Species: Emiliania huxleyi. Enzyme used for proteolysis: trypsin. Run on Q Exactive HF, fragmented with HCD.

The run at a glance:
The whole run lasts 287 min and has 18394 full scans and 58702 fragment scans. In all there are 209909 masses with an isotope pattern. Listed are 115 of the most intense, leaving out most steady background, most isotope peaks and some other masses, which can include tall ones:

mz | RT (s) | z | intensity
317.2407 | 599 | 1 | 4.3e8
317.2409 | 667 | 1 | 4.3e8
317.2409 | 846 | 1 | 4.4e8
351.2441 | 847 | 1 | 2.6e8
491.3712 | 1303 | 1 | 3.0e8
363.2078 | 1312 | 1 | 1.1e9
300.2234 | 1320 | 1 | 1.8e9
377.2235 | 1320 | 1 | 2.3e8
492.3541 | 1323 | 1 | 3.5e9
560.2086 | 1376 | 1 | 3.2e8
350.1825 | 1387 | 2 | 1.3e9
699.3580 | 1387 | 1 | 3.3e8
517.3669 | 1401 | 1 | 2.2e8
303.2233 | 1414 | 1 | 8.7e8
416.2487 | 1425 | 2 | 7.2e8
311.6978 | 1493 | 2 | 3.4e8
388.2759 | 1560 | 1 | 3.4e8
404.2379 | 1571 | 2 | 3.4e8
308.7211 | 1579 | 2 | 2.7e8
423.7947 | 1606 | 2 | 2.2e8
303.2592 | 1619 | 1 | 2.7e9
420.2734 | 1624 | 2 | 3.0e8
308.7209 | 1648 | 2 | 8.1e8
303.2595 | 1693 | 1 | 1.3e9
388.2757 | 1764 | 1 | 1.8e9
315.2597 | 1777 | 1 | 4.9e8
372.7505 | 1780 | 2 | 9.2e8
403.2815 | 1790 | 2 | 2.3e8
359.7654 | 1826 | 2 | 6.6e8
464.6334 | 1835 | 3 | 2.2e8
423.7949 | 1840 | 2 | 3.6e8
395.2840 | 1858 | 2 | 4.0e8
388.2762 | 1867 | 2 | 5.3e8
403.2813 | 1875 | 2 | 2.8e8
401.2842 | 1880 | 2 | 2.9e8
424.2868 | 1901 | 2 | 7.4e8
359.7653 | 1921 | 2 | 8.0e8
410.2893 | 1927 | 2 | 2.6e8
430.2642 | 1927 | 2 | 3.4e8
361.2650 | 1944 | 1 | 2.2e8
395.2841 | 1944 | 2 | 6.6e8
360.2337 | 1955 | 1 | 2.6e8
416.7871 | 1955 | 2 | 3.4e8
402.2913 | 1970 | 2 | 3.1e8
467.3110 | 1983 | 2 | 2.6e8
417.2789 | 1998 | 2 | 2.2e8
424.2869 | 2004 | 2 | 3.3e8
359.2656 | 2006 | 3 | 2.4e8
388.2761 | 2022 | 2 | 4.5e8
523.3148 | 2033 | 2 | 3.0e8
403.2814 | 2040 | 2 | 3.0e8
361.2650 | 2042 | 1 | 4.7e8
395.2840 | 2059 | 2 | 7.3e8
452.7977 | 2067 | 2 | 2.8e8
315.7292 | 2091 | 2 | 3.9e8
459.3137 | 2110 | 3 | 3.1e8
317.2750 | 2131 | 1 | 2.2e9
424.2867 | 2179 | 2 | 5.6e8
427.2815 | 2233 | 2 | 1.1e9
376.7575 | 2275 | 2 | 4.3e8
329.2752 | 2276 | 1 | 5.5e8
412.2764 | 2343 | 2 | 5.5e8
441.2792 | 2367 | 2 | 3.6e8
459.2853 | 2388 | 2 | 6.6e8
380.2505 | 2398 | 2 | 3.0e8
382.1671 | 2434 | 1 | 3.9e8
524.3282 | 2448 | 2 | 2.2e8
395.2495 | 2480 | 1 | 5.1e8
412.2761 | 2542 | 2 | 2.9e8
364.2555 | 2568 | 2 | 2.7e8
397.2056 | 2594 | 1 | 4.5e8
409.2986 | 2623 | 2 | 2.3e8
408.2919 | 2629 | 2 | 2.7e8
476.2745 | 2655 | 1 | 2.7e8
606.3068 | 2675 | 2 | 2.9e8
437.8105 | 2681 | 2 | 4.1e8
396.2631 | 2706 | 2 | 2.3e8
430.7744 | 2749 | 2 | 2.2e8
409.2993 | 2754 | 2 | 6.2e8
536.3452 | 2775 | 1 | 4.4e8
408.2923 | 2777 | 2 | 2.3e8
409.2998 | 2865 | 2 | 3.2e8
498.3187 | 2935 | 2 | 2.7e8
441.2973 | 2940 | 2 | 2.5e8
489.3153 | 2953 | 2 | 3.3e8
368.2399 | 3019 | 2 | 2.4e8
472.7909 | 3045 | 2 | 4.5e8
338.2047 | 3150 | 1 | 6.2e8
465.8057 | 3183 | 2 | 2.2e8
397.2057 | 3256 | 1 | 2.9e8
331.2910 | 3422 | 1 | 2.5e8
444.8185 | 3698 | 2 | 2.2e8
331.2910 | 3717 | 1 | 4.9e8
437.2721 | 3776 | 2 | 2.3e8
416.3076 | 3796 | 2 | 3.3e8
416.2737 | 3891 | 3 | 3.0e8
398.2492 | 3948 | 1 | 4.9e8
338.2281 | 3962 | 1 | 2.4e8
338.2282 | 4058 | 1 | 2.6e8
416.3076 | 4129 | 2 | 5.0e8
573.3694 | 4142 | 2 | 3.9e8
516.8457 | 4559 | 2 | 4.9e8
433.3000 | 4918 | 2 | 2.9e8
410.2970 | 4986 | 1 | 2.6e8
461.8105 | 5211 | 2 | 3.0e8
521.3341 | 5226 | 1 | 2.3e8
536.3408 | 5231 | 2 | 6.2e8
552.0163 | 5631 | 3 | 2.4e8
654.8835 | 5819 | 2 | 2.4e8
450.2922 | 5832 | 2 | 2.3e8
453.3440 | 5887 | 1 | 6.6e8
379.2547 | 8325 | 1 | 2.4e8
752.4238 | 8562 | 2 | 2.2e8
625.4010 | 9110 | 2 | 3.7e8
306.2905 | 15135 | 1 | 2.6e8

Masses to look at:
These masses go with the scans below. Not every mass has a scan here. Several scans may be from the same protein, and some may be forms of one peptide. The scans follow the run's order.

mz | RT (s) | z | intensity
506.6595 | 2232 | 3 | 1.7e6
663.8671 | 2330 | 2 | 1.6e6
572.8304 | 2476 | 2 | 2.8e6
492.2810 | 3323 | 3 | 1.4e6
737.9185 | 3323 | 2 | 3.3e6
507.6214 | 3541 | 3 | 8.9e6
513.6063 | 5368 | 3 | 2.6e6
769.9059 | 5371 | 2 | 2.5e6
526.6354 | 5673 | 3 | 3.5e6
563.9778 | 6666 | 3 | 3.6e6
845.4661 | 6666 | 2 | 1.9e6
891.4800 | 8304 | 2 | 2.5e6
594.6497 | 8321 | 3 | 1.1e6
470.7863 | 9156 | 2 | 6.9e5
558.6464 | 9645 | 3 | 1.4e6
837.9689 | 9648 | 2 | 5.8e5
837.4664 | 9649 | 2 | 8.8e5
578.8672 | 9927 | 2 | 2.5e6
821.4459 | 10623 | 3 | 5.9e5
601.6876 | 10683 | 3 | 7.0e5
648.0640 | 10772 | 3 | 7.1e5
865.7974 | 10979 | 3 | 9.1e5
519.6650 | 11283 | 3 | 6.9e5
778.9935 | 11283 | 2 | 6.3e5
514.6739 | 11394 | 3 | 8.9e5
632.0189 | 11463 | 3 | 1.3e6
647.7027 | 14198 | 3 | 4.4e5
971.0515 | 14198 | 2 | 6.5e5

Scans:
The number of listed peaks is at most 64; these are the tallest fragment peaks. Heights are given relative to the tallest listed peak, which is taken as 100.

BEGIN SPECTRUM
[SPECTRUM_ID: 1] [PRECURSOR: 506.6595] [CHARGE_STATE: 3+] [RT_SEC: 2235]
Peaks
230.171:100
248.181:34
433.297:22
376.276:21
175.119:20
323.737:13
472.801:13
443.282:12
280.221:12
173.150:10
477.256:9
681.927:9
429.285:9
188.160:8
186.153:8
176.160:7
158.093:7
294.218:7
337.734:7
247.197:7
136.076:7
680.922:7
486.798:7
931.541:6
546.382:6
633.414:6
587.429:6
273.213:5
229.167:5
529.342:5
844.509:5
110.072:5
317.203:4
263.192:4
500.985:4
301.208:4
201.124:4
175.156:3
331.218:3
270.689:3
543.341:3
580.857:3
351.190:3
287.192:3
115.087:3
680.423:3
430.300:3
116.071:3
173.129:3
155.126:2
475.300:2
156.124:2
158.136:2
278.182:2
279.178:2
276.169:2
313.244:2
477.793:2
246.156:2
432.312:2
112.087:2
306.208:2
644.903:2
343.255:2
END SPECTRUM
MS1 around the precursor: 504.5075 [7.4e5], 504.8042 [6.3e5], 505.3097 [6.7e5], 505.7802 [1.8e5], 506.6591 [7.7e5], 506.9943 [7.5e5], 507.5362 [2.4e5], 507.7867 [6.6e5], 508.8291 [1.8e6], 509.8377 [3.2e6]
Labelled peaks:
ion	m/z
cleaved tag	230.171
b1^2+	294.218
b2^2+	337.734
y1	376.276
y2	433.297
b4^2+	443.282
b5-18^2+	477.793
b5^2+	486.798
precursor-17^3+	500.985
b6^2+	543.341
y3	546.382
b1	587.429
y4	633.414
y6	844.509
y7	931.541
Top candidate: [TMT6plex]-K[TMT6plex]SPNSLGK[TMT6plex], probability 0.99
Protein: Ankyrin repeat protein (EMIHUDRAFT_106750, R1BBX4)

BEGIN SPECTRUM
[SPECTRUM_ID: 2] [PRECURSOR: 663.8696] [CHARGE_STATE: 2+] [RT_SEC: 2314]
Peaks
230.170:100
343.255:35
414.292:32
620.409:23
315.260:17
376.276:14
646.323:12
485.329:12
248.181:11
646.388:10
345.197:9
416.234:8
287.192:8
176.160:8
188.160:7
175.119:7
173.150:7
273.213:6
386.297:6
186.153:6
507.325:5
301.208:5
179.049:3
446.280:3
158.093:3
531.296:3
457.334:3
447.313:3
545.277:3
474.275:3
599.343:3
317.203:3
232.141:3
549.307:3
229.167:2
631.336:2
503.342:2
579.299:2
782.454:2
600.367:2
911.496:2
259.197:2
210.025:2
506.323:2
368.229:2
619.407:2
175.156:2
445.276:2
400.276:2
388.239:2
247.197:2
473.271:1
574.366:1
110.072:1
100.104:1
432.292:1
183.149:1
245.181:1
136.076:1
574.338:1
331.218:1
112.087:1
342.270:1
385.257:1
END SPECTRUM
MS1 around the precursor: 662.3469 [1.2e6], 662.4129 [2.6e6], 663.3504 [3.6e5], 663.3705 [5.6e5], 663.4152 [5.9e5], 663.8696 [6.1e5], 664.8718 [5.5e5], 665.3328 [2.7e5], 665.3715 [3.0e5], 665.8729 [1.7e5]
Labelled peaks:
ion	m/z
imm. Y	136.076
cleaved tag	230.170
a1	317.203
b1	345.197
y1	376.276
a2	388.239
b2	416.234
y2	447.313
b3	579.299
y6	911.496
Top candidate: [TMT6plex]-DAYATEAK[TMT6plex], probability 0.90
Protein: BAH domain-containing protein (EHUX00137_LOCUS7432, A0A7S3W2Y0)

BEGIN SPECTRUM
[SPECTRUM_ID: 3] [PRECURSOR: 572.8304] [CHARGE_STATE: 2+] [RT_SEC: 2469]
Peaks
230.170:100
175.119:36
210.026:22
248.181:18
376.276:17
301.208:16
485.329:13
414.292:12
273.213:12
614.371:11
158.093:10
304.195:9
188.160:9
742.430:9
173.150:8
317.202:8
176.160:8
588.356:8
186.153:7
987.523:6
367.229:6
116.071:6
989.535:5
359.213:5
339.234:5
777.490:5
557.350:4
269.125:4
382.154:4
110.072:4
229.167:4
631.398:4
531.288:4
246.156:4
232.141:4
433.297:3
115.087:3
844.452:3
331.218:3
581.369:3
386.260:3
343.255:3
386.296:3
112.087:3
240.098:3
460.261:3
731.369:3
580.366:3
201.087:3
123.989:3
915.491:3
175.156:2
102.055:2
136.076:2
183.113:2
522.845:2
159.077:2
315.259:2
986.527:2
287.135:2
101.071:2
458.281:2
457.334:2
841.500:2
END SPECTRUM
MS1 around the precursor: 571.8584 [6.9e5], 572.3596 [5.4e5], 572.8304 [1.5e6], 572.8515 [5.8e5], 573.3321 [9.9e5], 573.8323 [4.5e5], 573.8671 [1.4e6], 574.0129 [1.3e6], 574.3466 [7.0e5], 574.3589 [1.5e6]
Labelled peaks:
ion	m/z
imm. Q	101.071
imm. E	102.055
imm. R-17	112.087
y1-17	158.093
y1	175.119
cleaved tag	230.170
a1	273.213
y2-17	287.135
b1	301.208
a2	386.296
b2	414.292
a3	457.334
b3	485.329
y4	531.288
b4	614.371
y6	731.369
b5	742.430
b6	841.500
y7	844.452
Top candidate: [TMT6plex]-ALAEQVER, probability 0.99
Protein: Dihydrodipicolinate synthase family protein (EHUX00137_LOCUS46438, A0A7S3X6T6)

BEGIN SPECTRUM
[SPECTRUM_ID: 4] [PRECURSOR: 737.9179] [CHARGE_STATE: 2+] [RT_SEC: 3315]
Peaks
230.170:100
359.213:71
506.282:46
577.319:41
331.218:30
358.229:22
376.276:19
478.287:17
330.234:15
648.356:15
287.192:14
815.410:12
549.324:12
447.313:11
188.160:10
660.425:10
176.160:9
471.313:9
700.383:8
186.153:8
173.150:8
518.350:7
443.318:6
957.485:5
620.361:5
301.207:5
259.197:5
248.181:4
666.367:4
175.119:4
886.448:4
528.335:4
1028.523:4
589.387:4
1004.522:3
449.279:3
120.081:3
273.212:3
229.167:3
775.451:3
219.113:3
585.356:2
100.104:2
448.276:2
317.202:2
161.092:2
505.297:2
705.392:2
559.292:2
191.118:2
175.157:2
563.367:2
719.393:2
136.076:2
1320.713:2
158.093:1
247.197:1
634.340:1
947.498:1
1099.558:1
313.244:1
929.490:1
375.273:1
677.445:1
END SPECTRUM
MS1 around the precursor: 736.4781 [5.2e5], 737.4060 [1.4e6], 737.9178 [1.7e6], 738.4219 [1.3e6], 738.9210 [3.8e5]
Labelled peaks:
ion	m/z
cleaved tag	230.170
a1	259.197
b1	287.192
a2	330.234
b2	358.229
y1	376.276
a3	443.318
y2	447.313
b3	471.313
y3	518.350
b4	528.335
b5	585.356
y4	589.387
y5	660.425
b6	700.383
y6	775.451
b7	815.410
b8	886.448
y8-18	929.490
y8	947.498
b9	957.485
y9	1004.522
b10	1028.523
b11	1099.558
Top candidate: [TMT6plex]-GALGGDDAAAAK[TMT6plex], probability 0.99
Protein: ABC transporter domain-containing protein (EMIHUDRAFT_117742, R1CCM6)

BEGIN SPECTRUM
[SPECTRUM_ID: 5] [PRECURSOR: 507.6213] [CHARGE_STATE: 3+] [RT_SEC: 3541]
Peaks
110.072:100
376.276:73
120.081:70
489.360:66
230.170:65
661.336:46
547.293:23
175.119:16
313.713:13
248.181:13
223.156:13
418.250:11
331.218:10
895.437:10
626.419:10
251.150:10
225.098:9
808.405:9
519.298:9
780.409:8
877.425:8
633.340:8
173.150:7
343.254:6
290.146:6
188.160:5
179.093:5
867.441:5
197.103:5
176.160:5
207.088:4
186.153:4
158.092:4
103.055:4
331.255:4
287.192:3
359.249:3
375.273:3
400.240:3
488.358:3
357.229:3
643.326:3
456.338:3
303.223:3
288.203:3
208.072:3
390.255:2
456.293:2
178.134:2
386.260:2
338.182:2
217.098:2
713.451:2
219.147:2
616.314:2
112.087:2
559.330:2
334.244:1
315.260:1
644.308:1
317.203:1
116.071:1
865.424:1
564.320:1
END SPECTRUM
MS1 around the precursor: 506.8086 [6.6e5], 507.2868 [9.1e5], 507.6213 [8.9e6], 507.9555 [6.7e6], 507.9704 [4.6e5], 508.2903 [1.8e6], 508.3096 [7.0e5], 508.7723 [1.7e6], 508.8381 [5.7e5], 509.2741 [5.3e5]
Labelled peaks:
ion	m/z
imm. H	110.072
imm. F	120.081
int SH-28	197.103
int SH-18	207.088
int HL-28	223.156
int SH	225.098
cleaved tag	230.170
int HL	251.150
a1	303.223
y3^2+	313.713
b1	331.218
int SHL	338.182
y4^2+	357.229
y1-17	359.249
y1	376.276
a2	390.255
b2-18	400.240
b2	418.250
y2	489.360
a3	519.298
b3	547.293
y3	626.419
a4	633.340
b4-18	643.326
b4-17	644.308
b4	661.336
y4	713.451
a5	780.409
b5	808.405
a6	867.441
b6-18	877.425
b6	895.437
Top candidate: [TMT6plex]-TSENFSHLK[TMT6plex], probability 0.99
Protein: Mitochondrial processing peptidase alpha subunit (EMIHUDRAFT_254142, R1CZI9)

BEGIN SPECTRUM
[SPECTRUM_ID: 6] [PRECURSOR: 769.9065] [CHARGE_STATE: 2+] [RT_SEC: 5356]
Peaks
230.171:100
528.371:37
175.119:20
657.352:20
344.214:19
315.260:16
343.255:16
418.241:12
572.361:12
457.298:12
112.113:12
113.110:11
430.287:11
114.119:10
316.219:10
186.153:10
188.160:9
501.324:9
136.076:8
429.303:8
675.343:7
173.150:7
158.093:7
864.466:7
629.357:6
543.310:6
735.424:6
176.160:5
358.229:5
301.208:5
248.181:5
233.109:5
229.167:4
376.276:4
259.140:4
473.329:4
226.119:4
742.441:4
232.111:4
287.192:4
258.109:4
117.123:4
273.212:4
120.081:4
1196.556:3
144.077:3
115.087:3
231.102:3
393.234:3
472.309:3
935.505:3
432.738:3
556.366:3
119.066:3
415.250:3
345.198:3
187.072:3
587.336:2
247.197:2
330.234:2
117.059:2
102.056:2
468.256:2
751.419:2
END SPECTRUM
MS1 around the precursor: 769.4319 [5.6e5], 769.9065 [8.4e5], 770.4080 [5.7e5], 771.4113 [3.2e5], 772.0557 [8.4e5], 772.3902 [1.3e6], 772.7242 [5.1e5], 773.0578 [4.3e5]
Labelled peaks:
ion	m/z
imm. E	102.056
imm. Y	136.076
y1-17	158.093
y1	175.119
cleaved tag	230.171
int EAG	258.109
y2-17	259.140
a1	315.260
b1	343.255
y4	418.241
b2	430.287
a3	473.329
b3	501.324
b4	572.361
y7	675.343
b5	735.424
b6	864.466
b7	935.505
y12	1196.556
Top candidate: [TMT6plex]-ISAAYEAGEAATR, probability 0.99
Protein: ABC transporter domain-containing protein (EMIHUDRAFT_117742, R1CCM6)

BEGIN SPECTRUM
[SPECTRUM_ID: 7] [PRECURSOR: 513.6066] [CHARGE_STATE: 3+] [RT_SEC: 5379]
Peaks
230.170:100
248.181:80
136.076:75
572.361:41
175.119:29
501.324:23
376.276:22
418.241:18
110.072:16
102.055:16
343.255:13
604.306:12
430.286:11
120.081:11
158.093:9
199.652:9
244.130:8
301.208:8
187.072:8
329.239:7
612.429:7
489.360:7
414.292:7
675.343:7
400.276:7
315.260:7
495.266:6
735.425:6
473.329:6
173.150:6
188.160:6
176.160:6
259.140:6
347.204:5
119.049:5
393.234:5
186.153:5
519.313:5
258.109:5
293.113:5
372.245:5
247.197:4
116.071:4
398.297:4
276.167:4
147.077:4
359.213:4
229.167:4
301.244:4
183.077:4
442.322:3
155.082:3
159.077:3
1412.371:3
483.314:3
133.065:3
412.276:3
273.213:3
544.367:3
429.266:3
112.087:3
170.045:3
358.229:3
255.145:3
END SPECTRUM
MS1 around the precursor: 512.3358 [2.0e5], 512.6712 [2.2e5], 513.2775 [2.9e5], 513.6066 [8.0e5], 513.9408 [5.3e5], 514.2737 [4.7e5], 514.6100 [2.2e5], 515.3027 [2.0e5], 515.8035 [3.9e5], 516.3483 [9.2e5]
The same neutral mass as scan 6, in a different charge state and at about the same time. The peaks in common include scan 6's b1, b2, b3, b4, b5, y1, y4 and y7.
Labelled peaks:
ion	m/z
imm. E	102.055
imm. R-17	112.087
imm. Y	136.076
y1-17	158.093
y1	175.119
cleaved tag	230.170
int AAT	244.130
int EAG	258.109
y2-17	259.140
y2	276.167
a1	315.260
b1	343.255
y3	347.204
b2-18	412.276
y4	418.241
b2	430.286
a3	473.329
b3-18	483.314
b3	501.324
a4	544.367
b4	572.361
y6	604.306
y7	675.343
b5	735.425
Top candidate: [TMT6plex]-ISAAYEAGEAATR, probability 0.99
Protein: ABC transporter domain-containing protein (EMIHUDRAFT_117742, R1CCM6)

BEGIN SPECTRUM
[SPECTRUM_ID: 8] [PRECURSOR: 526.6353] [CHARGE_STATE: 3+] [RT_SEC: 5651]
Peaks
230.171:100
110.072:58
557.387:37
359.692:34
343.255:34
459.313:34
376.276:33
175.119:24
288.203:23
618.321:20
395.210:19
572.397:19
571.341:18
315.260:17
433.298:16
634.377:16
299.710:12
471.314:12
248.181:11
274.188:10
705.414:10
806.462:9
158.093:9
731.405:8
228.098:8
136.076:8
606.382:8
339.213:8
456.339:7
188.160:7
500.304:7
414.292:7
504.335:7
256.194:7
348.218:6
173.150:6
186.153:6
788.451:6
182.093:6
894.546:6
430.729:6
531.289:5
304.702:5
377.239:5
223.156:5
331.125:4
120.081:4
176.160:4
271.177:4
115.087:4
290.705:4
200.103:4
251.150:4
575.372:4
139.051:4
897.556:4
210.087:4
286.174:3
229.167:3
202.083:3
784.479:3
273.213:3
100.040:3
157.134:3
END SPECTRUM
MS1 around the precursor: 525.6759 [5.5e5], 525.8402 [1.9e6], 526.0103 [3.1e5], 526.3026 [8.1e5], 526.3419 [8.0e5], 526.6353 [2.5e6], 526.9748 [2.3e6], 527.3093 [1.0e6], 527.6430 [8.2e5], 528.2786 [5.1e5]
Labelled peaks:
ion	m/z
cleaved tag	230.171
a1	273.213
y1	376.276
y2	433.298
b4	500.304
y3	504.335
b5	571.341
y4	575.372
Top candidate: [TMT6plex]-AGAAAM[Oxidation]AAAAAAGK[TMT6plex] via the M+1 peak, probability 0.85; none of these, probability 0.15
Protein: ABC transporter domain-containing protein (EMIHUDRAFT_117742, R1CCM6)

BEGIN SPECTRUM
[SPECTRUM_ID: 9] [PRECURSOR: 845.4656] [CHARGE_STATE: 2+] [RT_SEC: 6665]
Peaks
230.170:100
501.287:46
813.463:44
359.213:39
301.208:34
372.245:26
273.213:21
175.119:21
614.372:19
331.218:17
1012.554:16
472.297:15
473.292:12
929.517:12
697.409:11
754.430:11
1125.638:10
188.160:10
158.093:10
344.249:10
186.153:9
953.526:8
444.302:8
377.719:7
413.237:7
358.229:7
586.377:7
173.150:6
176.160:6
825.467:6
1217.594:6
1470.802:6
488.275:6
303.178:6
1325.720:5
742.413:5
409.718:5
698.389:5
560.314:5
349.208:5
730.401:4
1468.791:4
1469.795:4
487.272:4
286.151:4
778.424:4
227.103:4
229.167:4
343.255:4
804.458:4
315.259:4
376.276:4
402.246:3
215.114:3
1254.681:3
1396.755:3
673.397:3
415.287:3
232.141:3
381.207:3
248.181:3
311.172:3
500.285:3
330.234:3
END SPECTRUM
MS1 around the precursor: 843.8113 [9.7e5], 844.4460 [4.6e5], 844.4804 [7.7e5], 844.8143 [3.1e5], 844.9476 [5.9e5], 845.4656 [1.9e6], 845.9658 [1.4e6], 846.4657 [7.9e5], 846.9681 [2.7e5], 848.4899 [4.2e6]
Labelled peaks:
ion	m/z
y1-17	158.093
y1	175.119
y2-17	215.114
cleaved tag	230.170
y2	232.141
a1	273.213
y3-17	286.151
b1	301.208
y3	303.178
a2	344.249
b2	372.245
y4	402.246
b3	501.287
y6	560.314
a4	586.377
b4	614.372
y7	673.397
b5-64	697.409
b6-64	754.430
precursor-64^2+	813.463
b7-64	825.467
y10	929.517
b8-64	953.526
y11-64	1012.554
y12-64	1125.638
y13-64	1254.681
y14-64	1325.720
Top candidate: [TMT6plex]-AAELM[Oxidation]GAQLSAVAGR, probability 0.99
Protein: Mitochondrial processing peptidase alpha subunit (EMIHUDRAFT_254142, R1CZI9)

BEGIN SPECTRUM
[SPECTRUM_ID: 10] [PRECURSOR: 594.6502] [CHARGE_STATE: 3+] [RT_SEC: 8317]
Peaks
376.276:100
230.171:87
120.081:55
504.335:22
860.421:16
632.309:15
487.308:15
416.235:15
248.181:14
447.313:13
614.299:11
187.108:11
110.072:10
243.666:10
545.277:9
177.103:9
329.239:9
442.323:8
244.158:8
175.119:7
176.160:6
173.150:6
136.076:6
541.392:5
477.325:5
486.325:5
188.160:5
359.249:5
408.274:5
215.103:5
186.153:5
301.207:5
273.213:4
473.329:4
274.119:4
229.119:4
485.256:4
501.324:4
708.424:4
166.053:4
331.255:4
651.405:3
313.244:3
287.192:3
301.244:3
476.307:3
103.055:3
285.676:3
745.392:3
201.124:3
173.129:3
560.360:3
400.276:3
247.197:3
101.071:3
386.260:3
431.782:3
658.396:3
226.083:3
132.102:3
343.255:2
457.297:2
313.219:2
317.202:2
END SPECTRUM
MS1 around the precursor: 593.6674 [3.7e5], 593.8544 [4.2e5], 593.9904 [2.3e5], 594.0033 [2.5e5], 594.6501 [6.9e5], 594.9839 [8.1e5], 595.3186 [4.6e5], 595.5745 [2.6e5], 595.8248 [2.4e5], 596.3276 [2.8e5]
Labelled peaks:
ion	m/z
imm. Q	101.071
imm. F	120.081
int SL-28	173.129
int DV-28	187.108
int SL	201.124
int DV	215.103
int LD	229.119
cleaved tag	230.171
y2-17^2+	244.158
a1	273.213
b1	301.207
y1-17	359.249
y1	376.276
b2	416.235
y2-18	486.325
y2-17	487.308
y2	504.335
b3	545.277
b4-18	614.299
b4	632.309
y3	651.405
y4	708.424
b5	745.392
b6	860.421
Top candidate: [TMT6plex]-ADESLDVDGFQK[TMT6plex], probability 0.99
Protein: Dihydrodipicolinate synthase family protein (EHUX00137_LOCUS46438, A0A7S3X6T6)

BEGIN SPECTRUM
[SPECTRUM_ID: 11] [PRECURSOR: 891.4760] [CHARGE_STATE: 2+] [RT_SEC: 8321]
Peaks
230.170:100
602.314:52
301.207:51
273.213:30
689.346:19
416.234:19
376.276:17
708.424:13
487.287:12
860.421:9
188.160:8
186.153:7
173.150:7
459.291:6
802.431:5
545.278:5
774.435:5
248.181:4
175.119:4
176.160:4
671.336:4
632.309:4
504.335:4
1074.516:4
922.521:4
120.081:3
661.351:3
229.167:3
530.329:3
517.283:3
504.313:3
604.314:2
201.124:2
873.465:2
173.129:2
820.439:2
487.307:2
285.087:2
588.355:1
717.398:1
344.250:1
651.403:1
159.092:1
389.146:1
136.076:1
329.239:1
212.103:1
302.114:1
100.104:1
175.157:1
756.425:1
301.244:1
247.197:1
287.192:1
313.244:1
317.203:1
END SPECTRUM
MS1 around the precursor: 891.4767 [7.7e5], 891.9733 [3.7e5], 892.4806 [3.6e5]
The same neutral mass as scan 10, in a different charge state and at about the same time. Recurring here: that scan's b2, b3, b4, b6, y1, y2, y3 and y4.
Labelled peaks:
ion	m/z
imm. F	120.081
cleaved tag	230.170
a1	273.213
b1	301.207
y1	376.276
b2	416.234
y2-17	487.307
y2	504.335
a3	517.283
b3	545.278
a4	604.314
b4	632.309
y3	651.403
y4	708.424
b6	860.421
y6	922.521
b8	1074.516
Top candidate: [TMT6plex]-ADESLDVDGFQK[TMT6plex], probability 0.99
Protein: Dihydrodipicolinate synthase family protein (EHUX00137_LOCUS46438, A0A7S3X6T6)

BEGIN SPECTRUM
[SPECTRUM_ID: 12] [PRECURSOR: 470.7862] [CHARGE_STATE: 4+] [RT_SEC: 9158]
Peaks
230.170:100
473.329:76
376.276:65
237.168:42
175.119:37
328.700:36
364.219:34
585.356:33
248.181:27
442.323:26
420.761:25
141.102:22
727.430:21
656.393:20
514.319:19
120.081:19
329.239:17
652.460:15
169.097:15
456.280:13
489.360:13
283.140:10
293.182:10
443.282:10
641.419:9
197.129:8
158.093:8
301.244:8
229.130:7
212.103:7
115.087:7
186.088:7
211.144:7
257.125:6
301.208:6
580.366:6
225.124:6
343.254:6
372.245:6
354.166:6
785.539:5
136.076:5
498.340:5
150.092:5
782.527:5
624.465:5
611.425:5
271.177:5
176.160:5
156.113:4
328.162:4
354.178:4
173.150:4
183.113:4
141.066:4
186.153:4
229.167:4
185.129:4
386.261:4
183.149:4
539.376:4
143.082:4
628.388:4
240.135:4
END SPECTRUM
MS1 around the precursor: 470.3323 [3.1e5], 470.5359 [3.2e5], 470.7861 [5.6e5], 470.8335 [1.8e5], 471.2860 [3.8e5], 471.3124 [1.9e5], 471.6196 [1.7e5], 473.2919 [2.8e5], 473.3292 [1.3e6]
Labelled peaks:
ion	m/z
int AGG	186.088
cleaved tag	230.170
y2^2+	237.168
int APA	240.135
int AAGG	257.125
int GGAP	283.140
b1	301.208
b2	372.245
y1	376.276
b3	443.282
y2	473.329
b4	514.319
b5	585.356
y4	641.419
b6	656.393
b7	727.430
Top candidate: [TMT6plex]-AAAAAAALAAAGGAPAPK[TMT6plex] via the M+1 peak, probability 0.99
Protein: ABC transporter domain-containing protein (EMIHUDRAFT_117742, R1CCM6)

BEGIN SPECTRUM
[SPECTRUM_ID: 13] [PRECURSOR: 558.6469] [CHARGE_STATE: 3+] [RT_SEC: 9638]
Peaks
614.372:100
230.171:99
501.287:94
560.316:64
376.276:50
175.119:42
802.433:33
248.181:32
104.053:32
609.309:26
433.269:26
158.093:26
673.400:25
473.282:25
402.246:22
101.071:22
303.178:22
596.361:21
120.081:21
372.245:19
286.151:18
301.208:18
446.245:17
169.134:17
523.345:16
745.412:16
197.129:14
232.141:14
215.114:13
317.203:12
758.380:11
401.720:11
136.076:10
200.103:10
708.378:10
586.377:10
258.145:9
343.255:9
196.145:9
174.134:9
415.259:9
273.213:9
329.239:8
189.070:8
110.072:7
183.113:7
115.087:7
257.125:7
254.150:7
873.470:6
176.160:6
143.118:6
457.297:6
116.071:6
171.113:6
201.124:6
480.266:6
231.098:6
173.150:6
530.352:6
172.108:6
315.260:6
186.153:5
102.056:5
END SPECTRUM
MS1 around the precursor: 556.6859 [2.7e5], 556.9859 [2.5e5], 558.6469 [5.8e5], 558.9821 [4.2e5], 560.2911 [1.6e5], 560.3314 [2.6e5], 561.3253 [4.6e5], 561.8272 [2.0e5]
Compared with scan 9, this peptide measures about 16.00 Da lighter. Recurring here: that scan's b3, b4, y1, y2, y3, y4, y6 and y7.
Labelled peaks:
ion	m/z
imm. Q	101.071
imm. E	102.056
imm. M	104.053
int AV-28	143.118
y1-17	158.093
int AV	171.113
int AQ-28	172.108
y1	175.119
int LS-18	183.113
int MG	189.070
int AQ	200.103
int LS	201.124
y2-17	215.114
cleaved tag	230.171
y2	232.141
int GAQ	257.125
int SAV	258.145
a1	273.213
y3-17	286.151
b1	301.208
y3	303.178
b2	372.245
y4	402.246
y5	473.282
b3	501.287
y6	560.316
a4	586.377
b4-18	596.361
b4	614.372
y7	673.400
b5	745.412
b6	802.433
b7	873.470
Top candidate: [TMT6plex]-AAELMGAQLSAVAGR, probability 0.99
Protein: Mitochondrial processing peptidase alpha subunit (EMIHUDRAFT_254142, R1CZI9)

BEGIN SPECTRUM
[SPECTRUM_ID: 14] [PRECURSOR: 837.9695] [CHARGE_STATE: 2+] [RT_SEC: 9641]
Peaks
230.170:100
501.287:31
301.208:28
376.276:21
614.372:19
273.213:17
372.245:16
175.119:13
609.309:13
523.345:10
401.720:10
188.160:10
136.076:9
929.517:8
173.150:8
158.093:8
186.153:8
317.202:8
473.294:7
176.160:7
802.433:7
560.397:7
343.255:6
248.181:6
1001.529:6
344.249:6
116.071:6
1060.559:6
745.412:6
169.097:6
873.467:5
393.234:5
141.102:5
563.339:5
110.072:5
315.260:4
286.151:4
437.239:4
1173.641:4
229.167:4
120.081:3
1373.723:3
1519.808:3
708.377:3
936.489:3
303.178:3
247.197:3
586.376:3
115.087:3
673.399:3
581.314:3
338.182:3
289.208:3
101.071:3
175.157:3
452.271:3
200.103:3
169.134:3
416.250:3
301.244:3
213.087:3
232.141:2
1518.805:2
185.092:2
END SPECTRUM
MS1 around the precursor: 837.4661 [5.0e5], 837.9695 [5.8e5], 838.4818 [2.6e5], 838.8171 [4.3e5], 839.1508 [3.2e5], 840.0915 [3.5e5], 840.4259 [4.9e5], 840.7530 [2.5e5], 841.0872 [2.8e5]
Labelled peaks:
ion	m/z
imm. Q	101.071
y1-17	158.093
y1	175.119
cleaved tag	230.170
y2	232.141
a1	273.213
y3-17	286.151
b1	301.208
y3	303.178
a2	344.249
b2	372.245
a3	473.294
b3	501.287
a4	586.376
b4	614.372
y7	673.399
b5	745.412
b6	802.433
b7	873.467
y10	929.517
b8	1001.529
y11	1060.559
y12	1173.641
y14	1373.723
Top candidate: [TMT6plex]-AAELMGAQLSAVAGR via the M+1 peak, probability 0.99
Protein: Mitochondrial processing peptidase alpha subunit (EMIHUDRAFT_254142, R1CZI9)

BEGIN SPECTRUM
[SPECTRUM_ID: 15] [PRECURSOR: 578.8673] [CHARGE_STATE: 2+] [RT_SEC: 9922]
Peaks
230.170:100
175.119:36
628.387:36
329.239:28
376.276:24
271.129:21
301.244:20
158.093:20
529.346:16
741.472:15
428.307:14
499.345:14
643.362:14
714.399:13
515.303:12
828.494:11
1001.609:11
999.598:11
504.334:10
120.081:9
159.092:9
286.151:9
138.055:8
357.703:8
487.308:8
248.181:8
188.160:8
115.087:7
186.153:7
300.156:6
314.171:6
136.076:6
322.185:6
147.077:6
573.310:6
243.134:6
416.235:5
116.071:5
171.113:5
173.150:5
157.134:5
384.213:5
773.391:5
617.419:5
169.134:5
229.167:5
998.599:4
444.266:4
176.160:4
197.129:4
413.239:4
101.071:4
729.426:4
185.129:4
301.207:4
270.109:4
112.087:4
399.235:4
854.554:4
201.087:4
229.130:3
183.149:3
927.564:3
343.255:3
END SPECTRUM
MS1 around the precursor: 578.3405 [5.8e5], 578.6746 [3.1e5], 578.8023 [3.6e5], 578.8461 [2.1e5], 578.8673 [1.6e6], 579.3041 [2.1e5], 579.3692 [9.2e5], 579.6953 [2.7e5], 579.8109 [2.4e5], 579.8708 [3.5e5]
Labelled peaks:
ion	m/z
imm. R-17	112.087
y1-17	158.093
y1	175.119
y2-17	229.130
cleaved tag	230.170
y3-17	286.151
int VAE	300.156
a1	301.244
int AEL	314.171
b1	329.239
y4-17	399.235
int VAEL	413.239
b2	428.307
b3	499.345
y5	529.346
b4	628.387
y7	729.426
b5	741.472
y8	828.494
b6	854.554
Top candidate: [TMT6plex]-VVAELLGAR, probability 0.99
Protein: Ankyrin repeat protein (EMIHUDRAFT_106750, R1BBX4)

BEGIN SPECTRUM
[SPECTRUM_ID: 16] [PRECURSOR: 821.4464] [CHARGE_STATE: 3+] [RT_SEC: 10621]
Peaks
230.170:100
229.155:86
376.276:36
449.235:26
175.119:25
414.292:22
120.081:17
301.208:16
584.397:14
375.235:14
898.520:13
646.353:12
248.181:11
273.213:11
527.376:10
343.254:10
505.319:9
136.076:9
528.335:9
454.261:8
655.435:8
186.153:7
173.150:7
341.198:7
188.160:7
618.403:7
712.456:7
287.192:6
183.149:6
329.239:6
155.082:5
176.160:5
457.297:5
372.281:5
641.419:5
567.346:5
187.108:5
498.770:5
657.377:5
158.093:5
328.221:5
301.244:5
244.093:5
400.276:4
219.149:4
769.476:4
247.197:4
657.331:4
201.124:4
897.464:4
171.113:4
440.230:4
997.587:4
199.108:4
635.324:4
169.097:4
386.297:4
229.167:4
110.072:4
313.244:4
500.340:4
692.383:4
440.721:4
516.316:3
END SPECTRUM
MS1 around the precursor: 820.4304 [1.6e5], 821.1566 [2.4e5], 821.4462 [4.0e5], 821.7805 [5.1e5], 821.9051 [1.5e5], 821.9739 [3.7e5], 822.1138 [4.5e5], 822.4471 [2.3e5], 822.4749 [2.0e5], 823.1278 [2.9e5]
Labelled peaks:
ion	m/z
imm. H	110.072
imm. F	120.081
cleaved tag	230.170
b4^2+	341.198
y1	376.276
b6-18^2+	440.230
b6-17^2+	440.721
b6^2+	449.235
b2	454.261
b7^2+	498.770
y2	505.319
b3	567.346
y3	618.403
b10^2+	657.331
b6	897.464
Top candidate: [TMT6plex]-SHLNTDVTTDAVFVDLEK[TMT6plex], probability 0.99
Protein: Phytanoyl-CoA dioxygenase (EHUX00137_LOCUS17996, A0A7S3SBZ0)

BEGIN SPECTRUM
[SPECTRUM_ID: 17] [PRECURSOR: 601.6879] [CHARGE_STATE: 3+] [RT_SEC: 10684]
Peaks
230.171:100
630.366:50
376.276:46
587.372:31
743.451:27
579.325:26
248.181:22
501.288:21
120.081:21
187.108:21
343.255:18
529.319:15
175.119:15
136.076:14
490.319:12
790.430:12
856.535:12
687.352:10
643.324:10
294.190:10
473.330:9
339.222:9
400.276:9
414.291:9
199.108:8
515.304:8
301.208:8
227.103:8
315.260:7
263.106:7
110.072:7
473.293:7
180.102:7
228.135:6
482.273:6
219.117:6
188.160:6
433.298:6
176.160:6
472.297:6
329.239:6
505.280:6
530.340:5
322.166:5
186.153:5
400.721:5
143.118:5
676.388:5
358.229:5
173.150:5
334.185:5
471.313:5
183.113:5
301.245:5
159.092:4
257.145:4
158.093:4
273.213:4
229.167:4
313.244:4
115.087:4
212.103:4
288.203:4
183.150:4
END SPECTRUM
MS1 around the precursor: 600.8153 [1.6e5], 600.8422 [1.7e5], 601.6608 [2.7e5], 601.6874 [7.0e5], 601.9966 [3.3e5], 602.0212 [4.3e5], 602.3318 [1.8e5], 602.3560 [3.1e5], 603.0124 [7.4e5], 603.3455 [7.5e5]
Labelled peaks:
ion	m/z
cleaved tag	230.171
y3^2+	294.190
a1	315.260
b1	343.255
y1	376.276
b2	414.291
y2-17	473.293
y2	490.319
y3	587.372
b4	630.366
b5	743.451
b6	856.535
Top candidate: [TMT6plex]-LATDLLM[Oxidation]VNPNK[TMT6plex], probability 0.99
Protein: Phytanoyl-CoA dioxygenase (EHUX00137_LOCUS17996, A0A7S3SBZ0)

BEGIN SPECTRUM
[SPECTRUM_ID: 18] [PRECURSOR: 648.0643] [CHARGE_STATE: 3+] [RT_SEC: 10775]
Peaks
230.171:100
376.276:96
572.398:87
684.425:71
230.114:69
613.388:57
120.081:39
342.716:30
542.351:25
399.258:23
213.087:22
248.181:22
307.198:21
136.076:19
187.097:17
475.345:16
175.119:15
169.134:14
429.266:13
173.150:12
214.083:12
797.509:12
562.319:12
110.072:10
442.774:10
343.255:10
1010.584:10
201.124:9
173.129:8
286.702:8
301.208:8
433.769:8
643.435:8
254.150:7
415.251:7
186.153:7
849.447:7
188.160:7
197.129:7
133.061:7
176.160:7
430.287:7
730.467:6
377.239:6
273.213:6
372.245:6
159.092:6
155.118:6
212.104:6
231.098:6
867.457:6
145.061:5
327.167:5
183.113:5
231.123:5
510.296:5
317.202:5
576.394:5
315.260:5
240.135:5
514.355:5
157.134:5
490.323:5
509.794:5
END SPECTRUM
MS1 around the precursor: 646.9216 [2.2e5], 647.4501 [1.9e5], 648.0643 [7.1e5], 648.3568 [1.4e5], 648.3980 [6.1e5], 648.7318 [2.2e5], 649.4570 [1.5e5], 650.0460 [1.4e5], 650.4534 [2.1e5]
Labelled peaks:
ion	m/z
int ASA-18	212.104
int ASA	230.114
cleaved tag	230.171
a1	273.213
y3^2+	286.702
b1	301.208
int ASAP	327.167
b2	372.245
y1	376.276
b3	429.266
y2	475.345
a4	514.355
b4	542.351
y3	572.398
b5	613.388
y4	643.435
b6	684.425
y5	730.467
b7	797.509
b10-18	1010.584
Top candidate: [TMT6plex]-AAGIAALSGSLASAPVK[TMT6plex], probability 0.99
Protein: Uncharacterized protein (EHUX00137_LOCUS44010, A0A6S9ULA7)

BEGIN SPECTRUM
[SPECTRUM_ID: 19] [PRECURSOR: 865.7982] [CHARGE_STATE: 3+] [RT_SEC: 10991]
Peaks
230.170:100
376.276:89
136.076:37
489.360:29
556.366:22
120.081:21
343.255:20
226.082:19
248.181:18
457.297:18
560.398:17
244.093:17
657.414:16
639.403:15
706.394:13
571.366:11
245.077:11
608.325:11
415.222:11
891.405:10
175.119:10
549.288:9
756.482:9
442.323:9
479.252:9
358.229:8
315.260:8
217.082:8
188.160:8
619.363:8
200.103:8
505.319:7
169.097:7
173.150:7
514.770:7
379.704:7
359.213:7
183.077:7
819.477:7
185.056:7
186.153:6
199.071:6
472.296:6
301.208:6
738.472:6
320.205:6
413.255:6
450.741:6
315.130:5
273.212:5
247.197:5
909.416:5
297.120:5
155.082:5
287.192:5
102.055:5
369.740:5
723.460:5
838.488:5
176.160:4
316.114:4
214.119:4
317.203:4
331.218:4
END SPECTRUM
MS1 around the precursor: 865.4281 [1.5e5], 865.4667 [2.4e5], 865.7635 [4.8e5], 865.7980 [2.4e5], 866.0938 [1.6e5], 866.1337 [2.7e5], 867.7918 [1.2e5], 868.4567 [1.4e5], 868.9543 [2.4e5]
Labelled peaks:
ion	m/z
imm. E	102.055
imm. F	120.081
cleaved tag	230.170
b1	287.192
int NEA-18	297.120
int NEA	315.130
b2	358.229
y1	376.276
b3	457.297
y2	505.319
b4	556.366
y3	619.363
b5-18	639.403
b5	657.414
y4	706.394
b6-18	738.472
b6	756.482
y5	819.477
Top candidate: [TMT6plex]-GAVVTVSENEAFVNEISNEK[TMT6plex] via the M+1 peak, probability 0.99
Protein: ABC transporter domain-containing protein (EMIHUDRAFT_117742, R1CCM6)

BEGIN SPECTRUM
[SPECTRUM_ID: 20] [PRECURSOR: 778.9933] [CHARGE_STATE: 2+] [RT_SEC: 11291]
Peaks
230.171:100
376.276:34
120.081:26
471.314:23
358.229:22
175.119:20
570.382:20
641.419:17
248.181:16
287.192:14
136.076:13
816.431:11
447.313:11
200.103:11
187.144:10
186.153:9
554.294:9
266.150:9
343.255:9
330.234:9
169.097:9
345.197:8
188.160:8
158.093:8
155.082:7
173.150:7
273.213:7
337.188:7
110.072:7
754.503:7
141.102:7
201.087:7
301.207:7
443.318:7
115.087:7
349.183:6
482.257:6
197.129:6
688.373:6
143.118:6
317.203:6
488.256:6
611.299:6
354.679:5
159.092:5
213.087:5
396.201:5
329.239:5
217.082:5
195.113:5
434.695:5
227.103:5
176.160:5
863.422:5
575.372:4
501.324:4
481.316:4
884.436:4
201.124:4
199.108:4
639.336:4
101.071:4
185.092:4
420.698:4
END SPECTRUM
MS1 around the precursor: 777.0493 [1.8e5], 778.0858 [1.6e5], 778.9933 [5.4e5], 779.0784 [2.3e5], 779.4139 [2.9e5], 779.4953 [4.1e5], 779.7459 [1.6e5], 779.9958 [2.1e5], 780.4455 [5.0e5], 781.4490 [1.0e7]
Labelled peaks:
ion	m/z
imm. Q	101.071
cleaved tag	230.171
b1	287.192
a2	330.234
b2	358.229
y1	376.276
a3	443.318
y2	447.313
b3	471.314
b4	570.382
y3	575.372
b5	641.419
b6	754.503
Top candidate: [TMT6plex]-GALVALVEQAK[TMT6plex], probability 0.99
Protein: Activator of Hsp90 ATPase AHSA1-like N-terminal domain-containing protein (EHUX00137_LOCUS341, A0A7S3RD58)

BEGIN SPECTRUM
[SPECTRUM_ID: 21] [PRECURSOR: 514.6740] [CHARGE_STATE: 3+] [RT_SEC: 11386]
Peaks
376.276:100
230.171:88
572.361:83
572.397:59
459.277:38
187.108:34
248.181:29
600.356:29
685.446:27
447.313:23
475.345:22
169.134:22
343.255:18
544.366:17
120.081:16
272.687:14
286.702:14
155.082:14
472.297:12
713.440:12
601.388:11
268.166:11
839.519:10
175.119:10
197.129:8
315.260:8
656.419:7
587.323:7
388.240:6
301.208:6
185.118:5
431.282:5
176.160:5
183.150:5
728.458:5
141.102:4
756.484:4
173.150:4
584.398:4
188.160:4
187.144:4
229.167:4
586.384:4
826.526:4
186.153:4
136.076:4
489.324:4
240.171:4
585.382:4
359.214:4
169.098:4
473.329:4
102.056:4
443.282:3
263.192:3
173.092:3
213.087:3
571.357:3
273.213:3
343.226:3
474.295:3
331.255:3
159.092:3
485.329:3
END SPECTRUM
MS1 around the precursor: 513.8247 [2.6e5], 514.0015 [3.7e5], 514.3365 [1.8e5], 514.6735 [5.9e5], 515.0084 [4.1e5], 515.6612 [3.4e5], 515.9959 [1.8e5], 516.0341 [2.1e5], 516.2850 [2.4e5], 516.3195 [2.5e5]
Labelled peaks:
ion	m/z
int AT-18	155.082
int PV-28	169.134
int AT	173.092
int PV	197.129
cleaved tag	230.171
a1	273.213
y3^2+	286.702
b1	301.208
y1	376.276
b2	388.240
a3	431.282
b3	459.277
y2	475.345
a4	544.366
b4	572.361
y3	572.397
b5	685.446
b6	756.484
b7-18	839.519
Top candidate: [TMT6plex]-ASALLATLPVK[TMT6plex], probability 0.99
Protein: Uncharacterized protein (EHUX00137_LOCUS44010, A0A6S9ULA7)

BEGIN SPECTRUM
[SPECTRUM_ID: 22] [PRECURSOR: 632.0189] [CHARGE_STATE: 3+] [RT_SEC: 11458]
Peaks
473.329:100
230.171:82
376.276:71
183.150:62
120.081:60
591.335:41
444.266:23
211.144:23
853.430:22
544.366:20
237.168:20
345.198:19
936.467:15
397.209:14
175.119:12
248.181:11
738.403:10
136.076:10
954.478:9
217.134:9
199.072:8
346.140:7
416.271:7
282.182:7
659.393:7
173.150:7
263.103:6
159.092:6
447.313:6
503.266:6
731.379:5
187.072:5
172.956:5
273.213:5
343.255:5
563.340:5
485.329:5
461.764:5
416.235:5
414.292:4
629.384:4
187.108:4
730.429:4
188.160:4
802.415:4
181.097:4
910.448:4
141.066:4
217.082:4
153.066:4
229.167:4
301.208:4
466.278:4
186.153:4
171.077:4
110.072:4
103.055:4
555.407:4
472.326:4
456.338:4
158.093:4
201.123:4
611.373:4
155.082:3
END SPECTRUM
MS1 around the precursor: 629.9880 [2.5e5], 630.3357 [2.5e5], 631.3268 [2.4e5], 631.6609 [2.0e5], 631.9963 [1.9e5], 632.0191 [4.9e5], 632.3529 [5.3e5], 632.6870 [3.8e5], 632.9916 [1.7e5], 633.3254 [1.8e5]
Labelled peaks: no ion series assigned
Top candidate: no reliable match

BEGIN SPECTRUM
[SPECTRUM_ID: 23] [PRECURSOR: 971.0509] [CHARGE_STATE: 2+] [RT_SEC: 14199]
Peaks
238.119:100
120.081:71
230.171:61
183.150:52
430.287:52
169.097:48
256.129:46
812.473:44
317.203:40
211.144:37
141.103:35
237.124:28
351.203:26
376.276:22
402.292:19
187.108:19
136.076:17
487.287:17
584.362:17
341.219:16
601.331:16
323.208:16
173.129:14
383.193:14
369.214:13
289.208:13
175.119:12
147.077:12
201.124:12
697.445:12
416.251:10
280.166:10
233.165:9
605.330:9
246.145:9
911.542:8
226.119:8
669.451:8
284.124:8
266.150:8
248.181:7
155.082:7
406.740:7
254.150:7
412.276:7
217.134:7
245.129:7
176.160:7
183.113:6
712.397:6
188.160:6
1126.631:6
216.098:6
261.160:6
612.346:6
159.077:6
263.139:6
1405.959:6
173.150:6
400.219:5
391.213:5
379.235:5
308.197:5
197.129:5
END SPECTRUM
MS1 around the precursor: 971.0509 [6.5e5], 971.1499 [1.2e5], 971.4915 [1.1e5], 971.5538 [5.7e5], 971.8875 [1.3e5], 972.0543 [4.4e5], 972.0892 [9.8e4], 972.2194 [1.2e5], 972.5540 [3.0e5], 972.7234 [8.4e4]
Labelled peaks:
ion	m/z
imm. F	120.081
cleaved tag	230.171
y2	237.124
int PAS-18	238.119
int PAS	256.129
a1	289.208
int PLP	308.197
b1	317.203
int LPAS	369.214
int PLPA	379.235
int PGID	383.193
a2	402.292
b2-18	412.276
b2	430.287
b4	584.362
y6	605.330
a5	669.451
b5	697.445
b6	812.473
b7	911.542
b9	1126.631
Top candidate: [TMT6plex]-SLPGIDVSQPLPASLFA, probability 0.95
Protein: Dihydrodipicolinate synthase family protein (EHUX00137_LOCUS46438, A0A7S3X6T6)

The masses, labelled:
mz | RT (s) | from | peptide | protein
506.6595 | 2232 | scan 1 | [TMT6plex]-K[TMT6plex]SPNSLGK[TMT6plex] | Ankyrin repeat protein (R1BBX4)
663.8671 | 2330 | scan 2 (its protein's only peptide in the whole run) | [TMT6plex]-DAYATEAK[TMT6plex] | BAH domain-containing protein (A0A7S3W2Y0) (rests on one peptide)
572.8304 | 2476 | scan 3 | [TMT6plex]-ALAEQVER | Dihydrodipicolinate synthase family protein (A0A7S3X6T6)
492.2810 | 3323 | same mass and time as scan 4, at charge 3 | [TMT6plex]-GALGGDDAAAAK[TMT6plex] | ABC transporter domain-containing protein (R1CCM6)
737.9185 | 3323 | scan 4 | [TMT6plex]-GALGGDDAAAAK[TMT6plex] | ABC transporter domain-containing protein (R1CCM6)
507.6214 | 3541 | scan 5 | [TMT6plex]-TSENFSHLK[TMT6plex] | Mitochondrial processing peptidase alpha subunit (R1CZI9)
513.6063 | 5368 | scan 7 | [TMT6plex]-ISAAYEAGEAATR | ABC transporter domain-containing protein (R1CCM6)
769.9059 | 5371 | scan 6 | [TMT6plex]-ISAAYEAGEAATR | ABC transporter domain-containing protein (R1CCM6)
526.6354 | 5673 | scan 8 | [TMT6plex]-AGAAAM[Oxidation]AAAAAAGK[TMT6plex] via the M+1 peak | ABC transporter domain-containing protein (R1CCM6)
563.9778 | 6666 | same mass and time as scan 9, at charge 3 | [TMT6plex]-AAELM[Oxidation]GAQLSAVAGR | Mitochondrial processing peptidase alpha subunit (R1CZI9)
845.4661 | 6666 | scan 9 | [TMT6plex]-AAELM[Oxidation]GAQLSAVAGR | Mitochondrial processing peptidase alpha subunit (R1CZI9)
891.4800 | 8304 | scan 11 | [TMT6plex]-ADESLDVDGFQK[TMT6plex] | Dihydrodipicolinate synthase family protein (A0A7S3X6T6)
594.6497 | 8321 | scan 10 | [TMT6plex]-ADESLDVDGFQK[TMT6plex] | Dihydrodipicolinate synthase family protein (A0A7S3X6T6)
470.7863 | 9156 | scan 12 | [TMT6plex]-AAAAAAALAAAGGAPAPK[TMT6plex] via the M+1 peak | ABC transporter domain-containing protein (R1CCM6)
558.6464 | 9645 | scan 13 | [TMT6plex]-AAELMGAQLSAVAGR | Mitochondrial processing peptidase alpha subunit (R1CZI9)
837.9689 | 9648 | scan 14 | [TMT6plex]-AAELMGAQLSAVAGR via the M+1 peak | Mitochondrial processing peptidase alpha subunit (R1CZI9)
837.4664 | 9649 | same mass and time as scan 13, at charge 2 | [TMT6plex]-AAELMGAQLSAVAGR | Mitochondrial processing peptidase alpha subunit (R1CZI9)
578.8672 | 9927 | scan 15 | [TMT6plex]-VVAELLGAR | Ankyrin repeat protein (R1BBX4)
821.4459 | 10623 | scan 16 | [TMT6plex]-SHLNTDVTTDAVFVDLEK[TMT6plex] | Phytanoyl-CoA dioxygenase (A0A7S3SBZ0)
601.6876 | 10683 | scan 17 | [TMT6plex]-LATDLLM[Oxidation]VNPNK[TMT6plex] | Phytanoyl-CoA dioxygenase (A0A7S3SBZ0)
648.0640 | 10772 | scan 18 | [TMT6plex]-AAGIAALSGSLASAPVK[TMT6plex] | Uncharacterized protein (A0A6S9ULA7)
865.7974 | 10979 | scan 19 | [TMT6plex]-GAVVTVSENEAFVNEISNEK[TMT6plex] via the M+1 peak | ABC transporter domain-containing protein (R1CCM6)
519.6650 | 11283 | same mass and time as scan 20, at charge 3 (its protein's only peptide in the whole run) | [TMT6plex]-GALVALVEQAK[TMT6plex] | Activator of Hsp90 ATPase AHSA1-like N-terminal domain-containing protein (A0A7S3RD58) (rests on one peptide)
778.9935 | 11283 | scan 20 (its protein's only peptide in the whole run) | [TMT6plex]-GALVALVEQAK[TMT6plex] | Activator of Hsp90 ATPase AHSA1-like N-terminal domain-containing protein (A0A7S3RD58) (rests on one peptide)
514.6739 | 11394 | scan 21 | [TMT6plex]-ASALLATLPVK[TMT6plex] | Uncharacterized protein (A0A6S9ULA7)
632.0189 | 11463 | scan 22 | no label | -
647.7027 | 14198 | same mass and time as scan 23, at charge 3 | [TMT6plex]-SLPGIDVSQPLPASLFA | Dihydrodipicolinate synthase family protein (A0A7S3X6T6)
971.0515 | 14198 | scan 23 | [TMT6plex]-SLPGIDVSQPLPASLFA | Dihydrodipicolinate synthase family protein (A0A7S3X6T6)

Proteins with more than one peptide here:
- Scans 1 and 15: 2 peptides of Ankyrin repeat protein (EMIHUDRAFT_106750, R1BBX4). These scans cover residues 19-26 and 515-523 of its 599 residues.
- Scans 3, 10, 11 and 23: 3 peptides of Dihydrodipicolinate synthase family protein (EHUX00137_LOCUS46438, A0A7S3X6T6). These scans cover residues 52-63 and 330-354 of its 354 residues.
- Scans 4, 6, 7, 8, 12 and 19: 5 peptides of ABC transporter domain-containing protein (EMIHUDRAFT_117742, R1CCM6). These scans cover residues 85-96, 100-117, 182-194, 224-237 and 784-803 of its 822 residues.
- Scans 5, 9, 13 and 14: 2 peptides of Mitochondrial processing peptidase alpha subunit (EMIHUDRAFT_254142, R1CZI9). These scans cover residues 57-65 and 69-83 of its 107 residues.
- Scans 16 and 17: 2 peptides of Phytanoyl-CoA dioxygenase (EHUX00137_LOCUS17996, A0A7S3SBZ0). These scans cover residues 167-178 and 227-244 of its 425 residues.
- Scans 18 and 21: 2 peptides of Uncharacterized protein (EHUX00137_LOCUS44010, A0A6S9ULA7). These scans cover residues 48-75 of its 225 residues.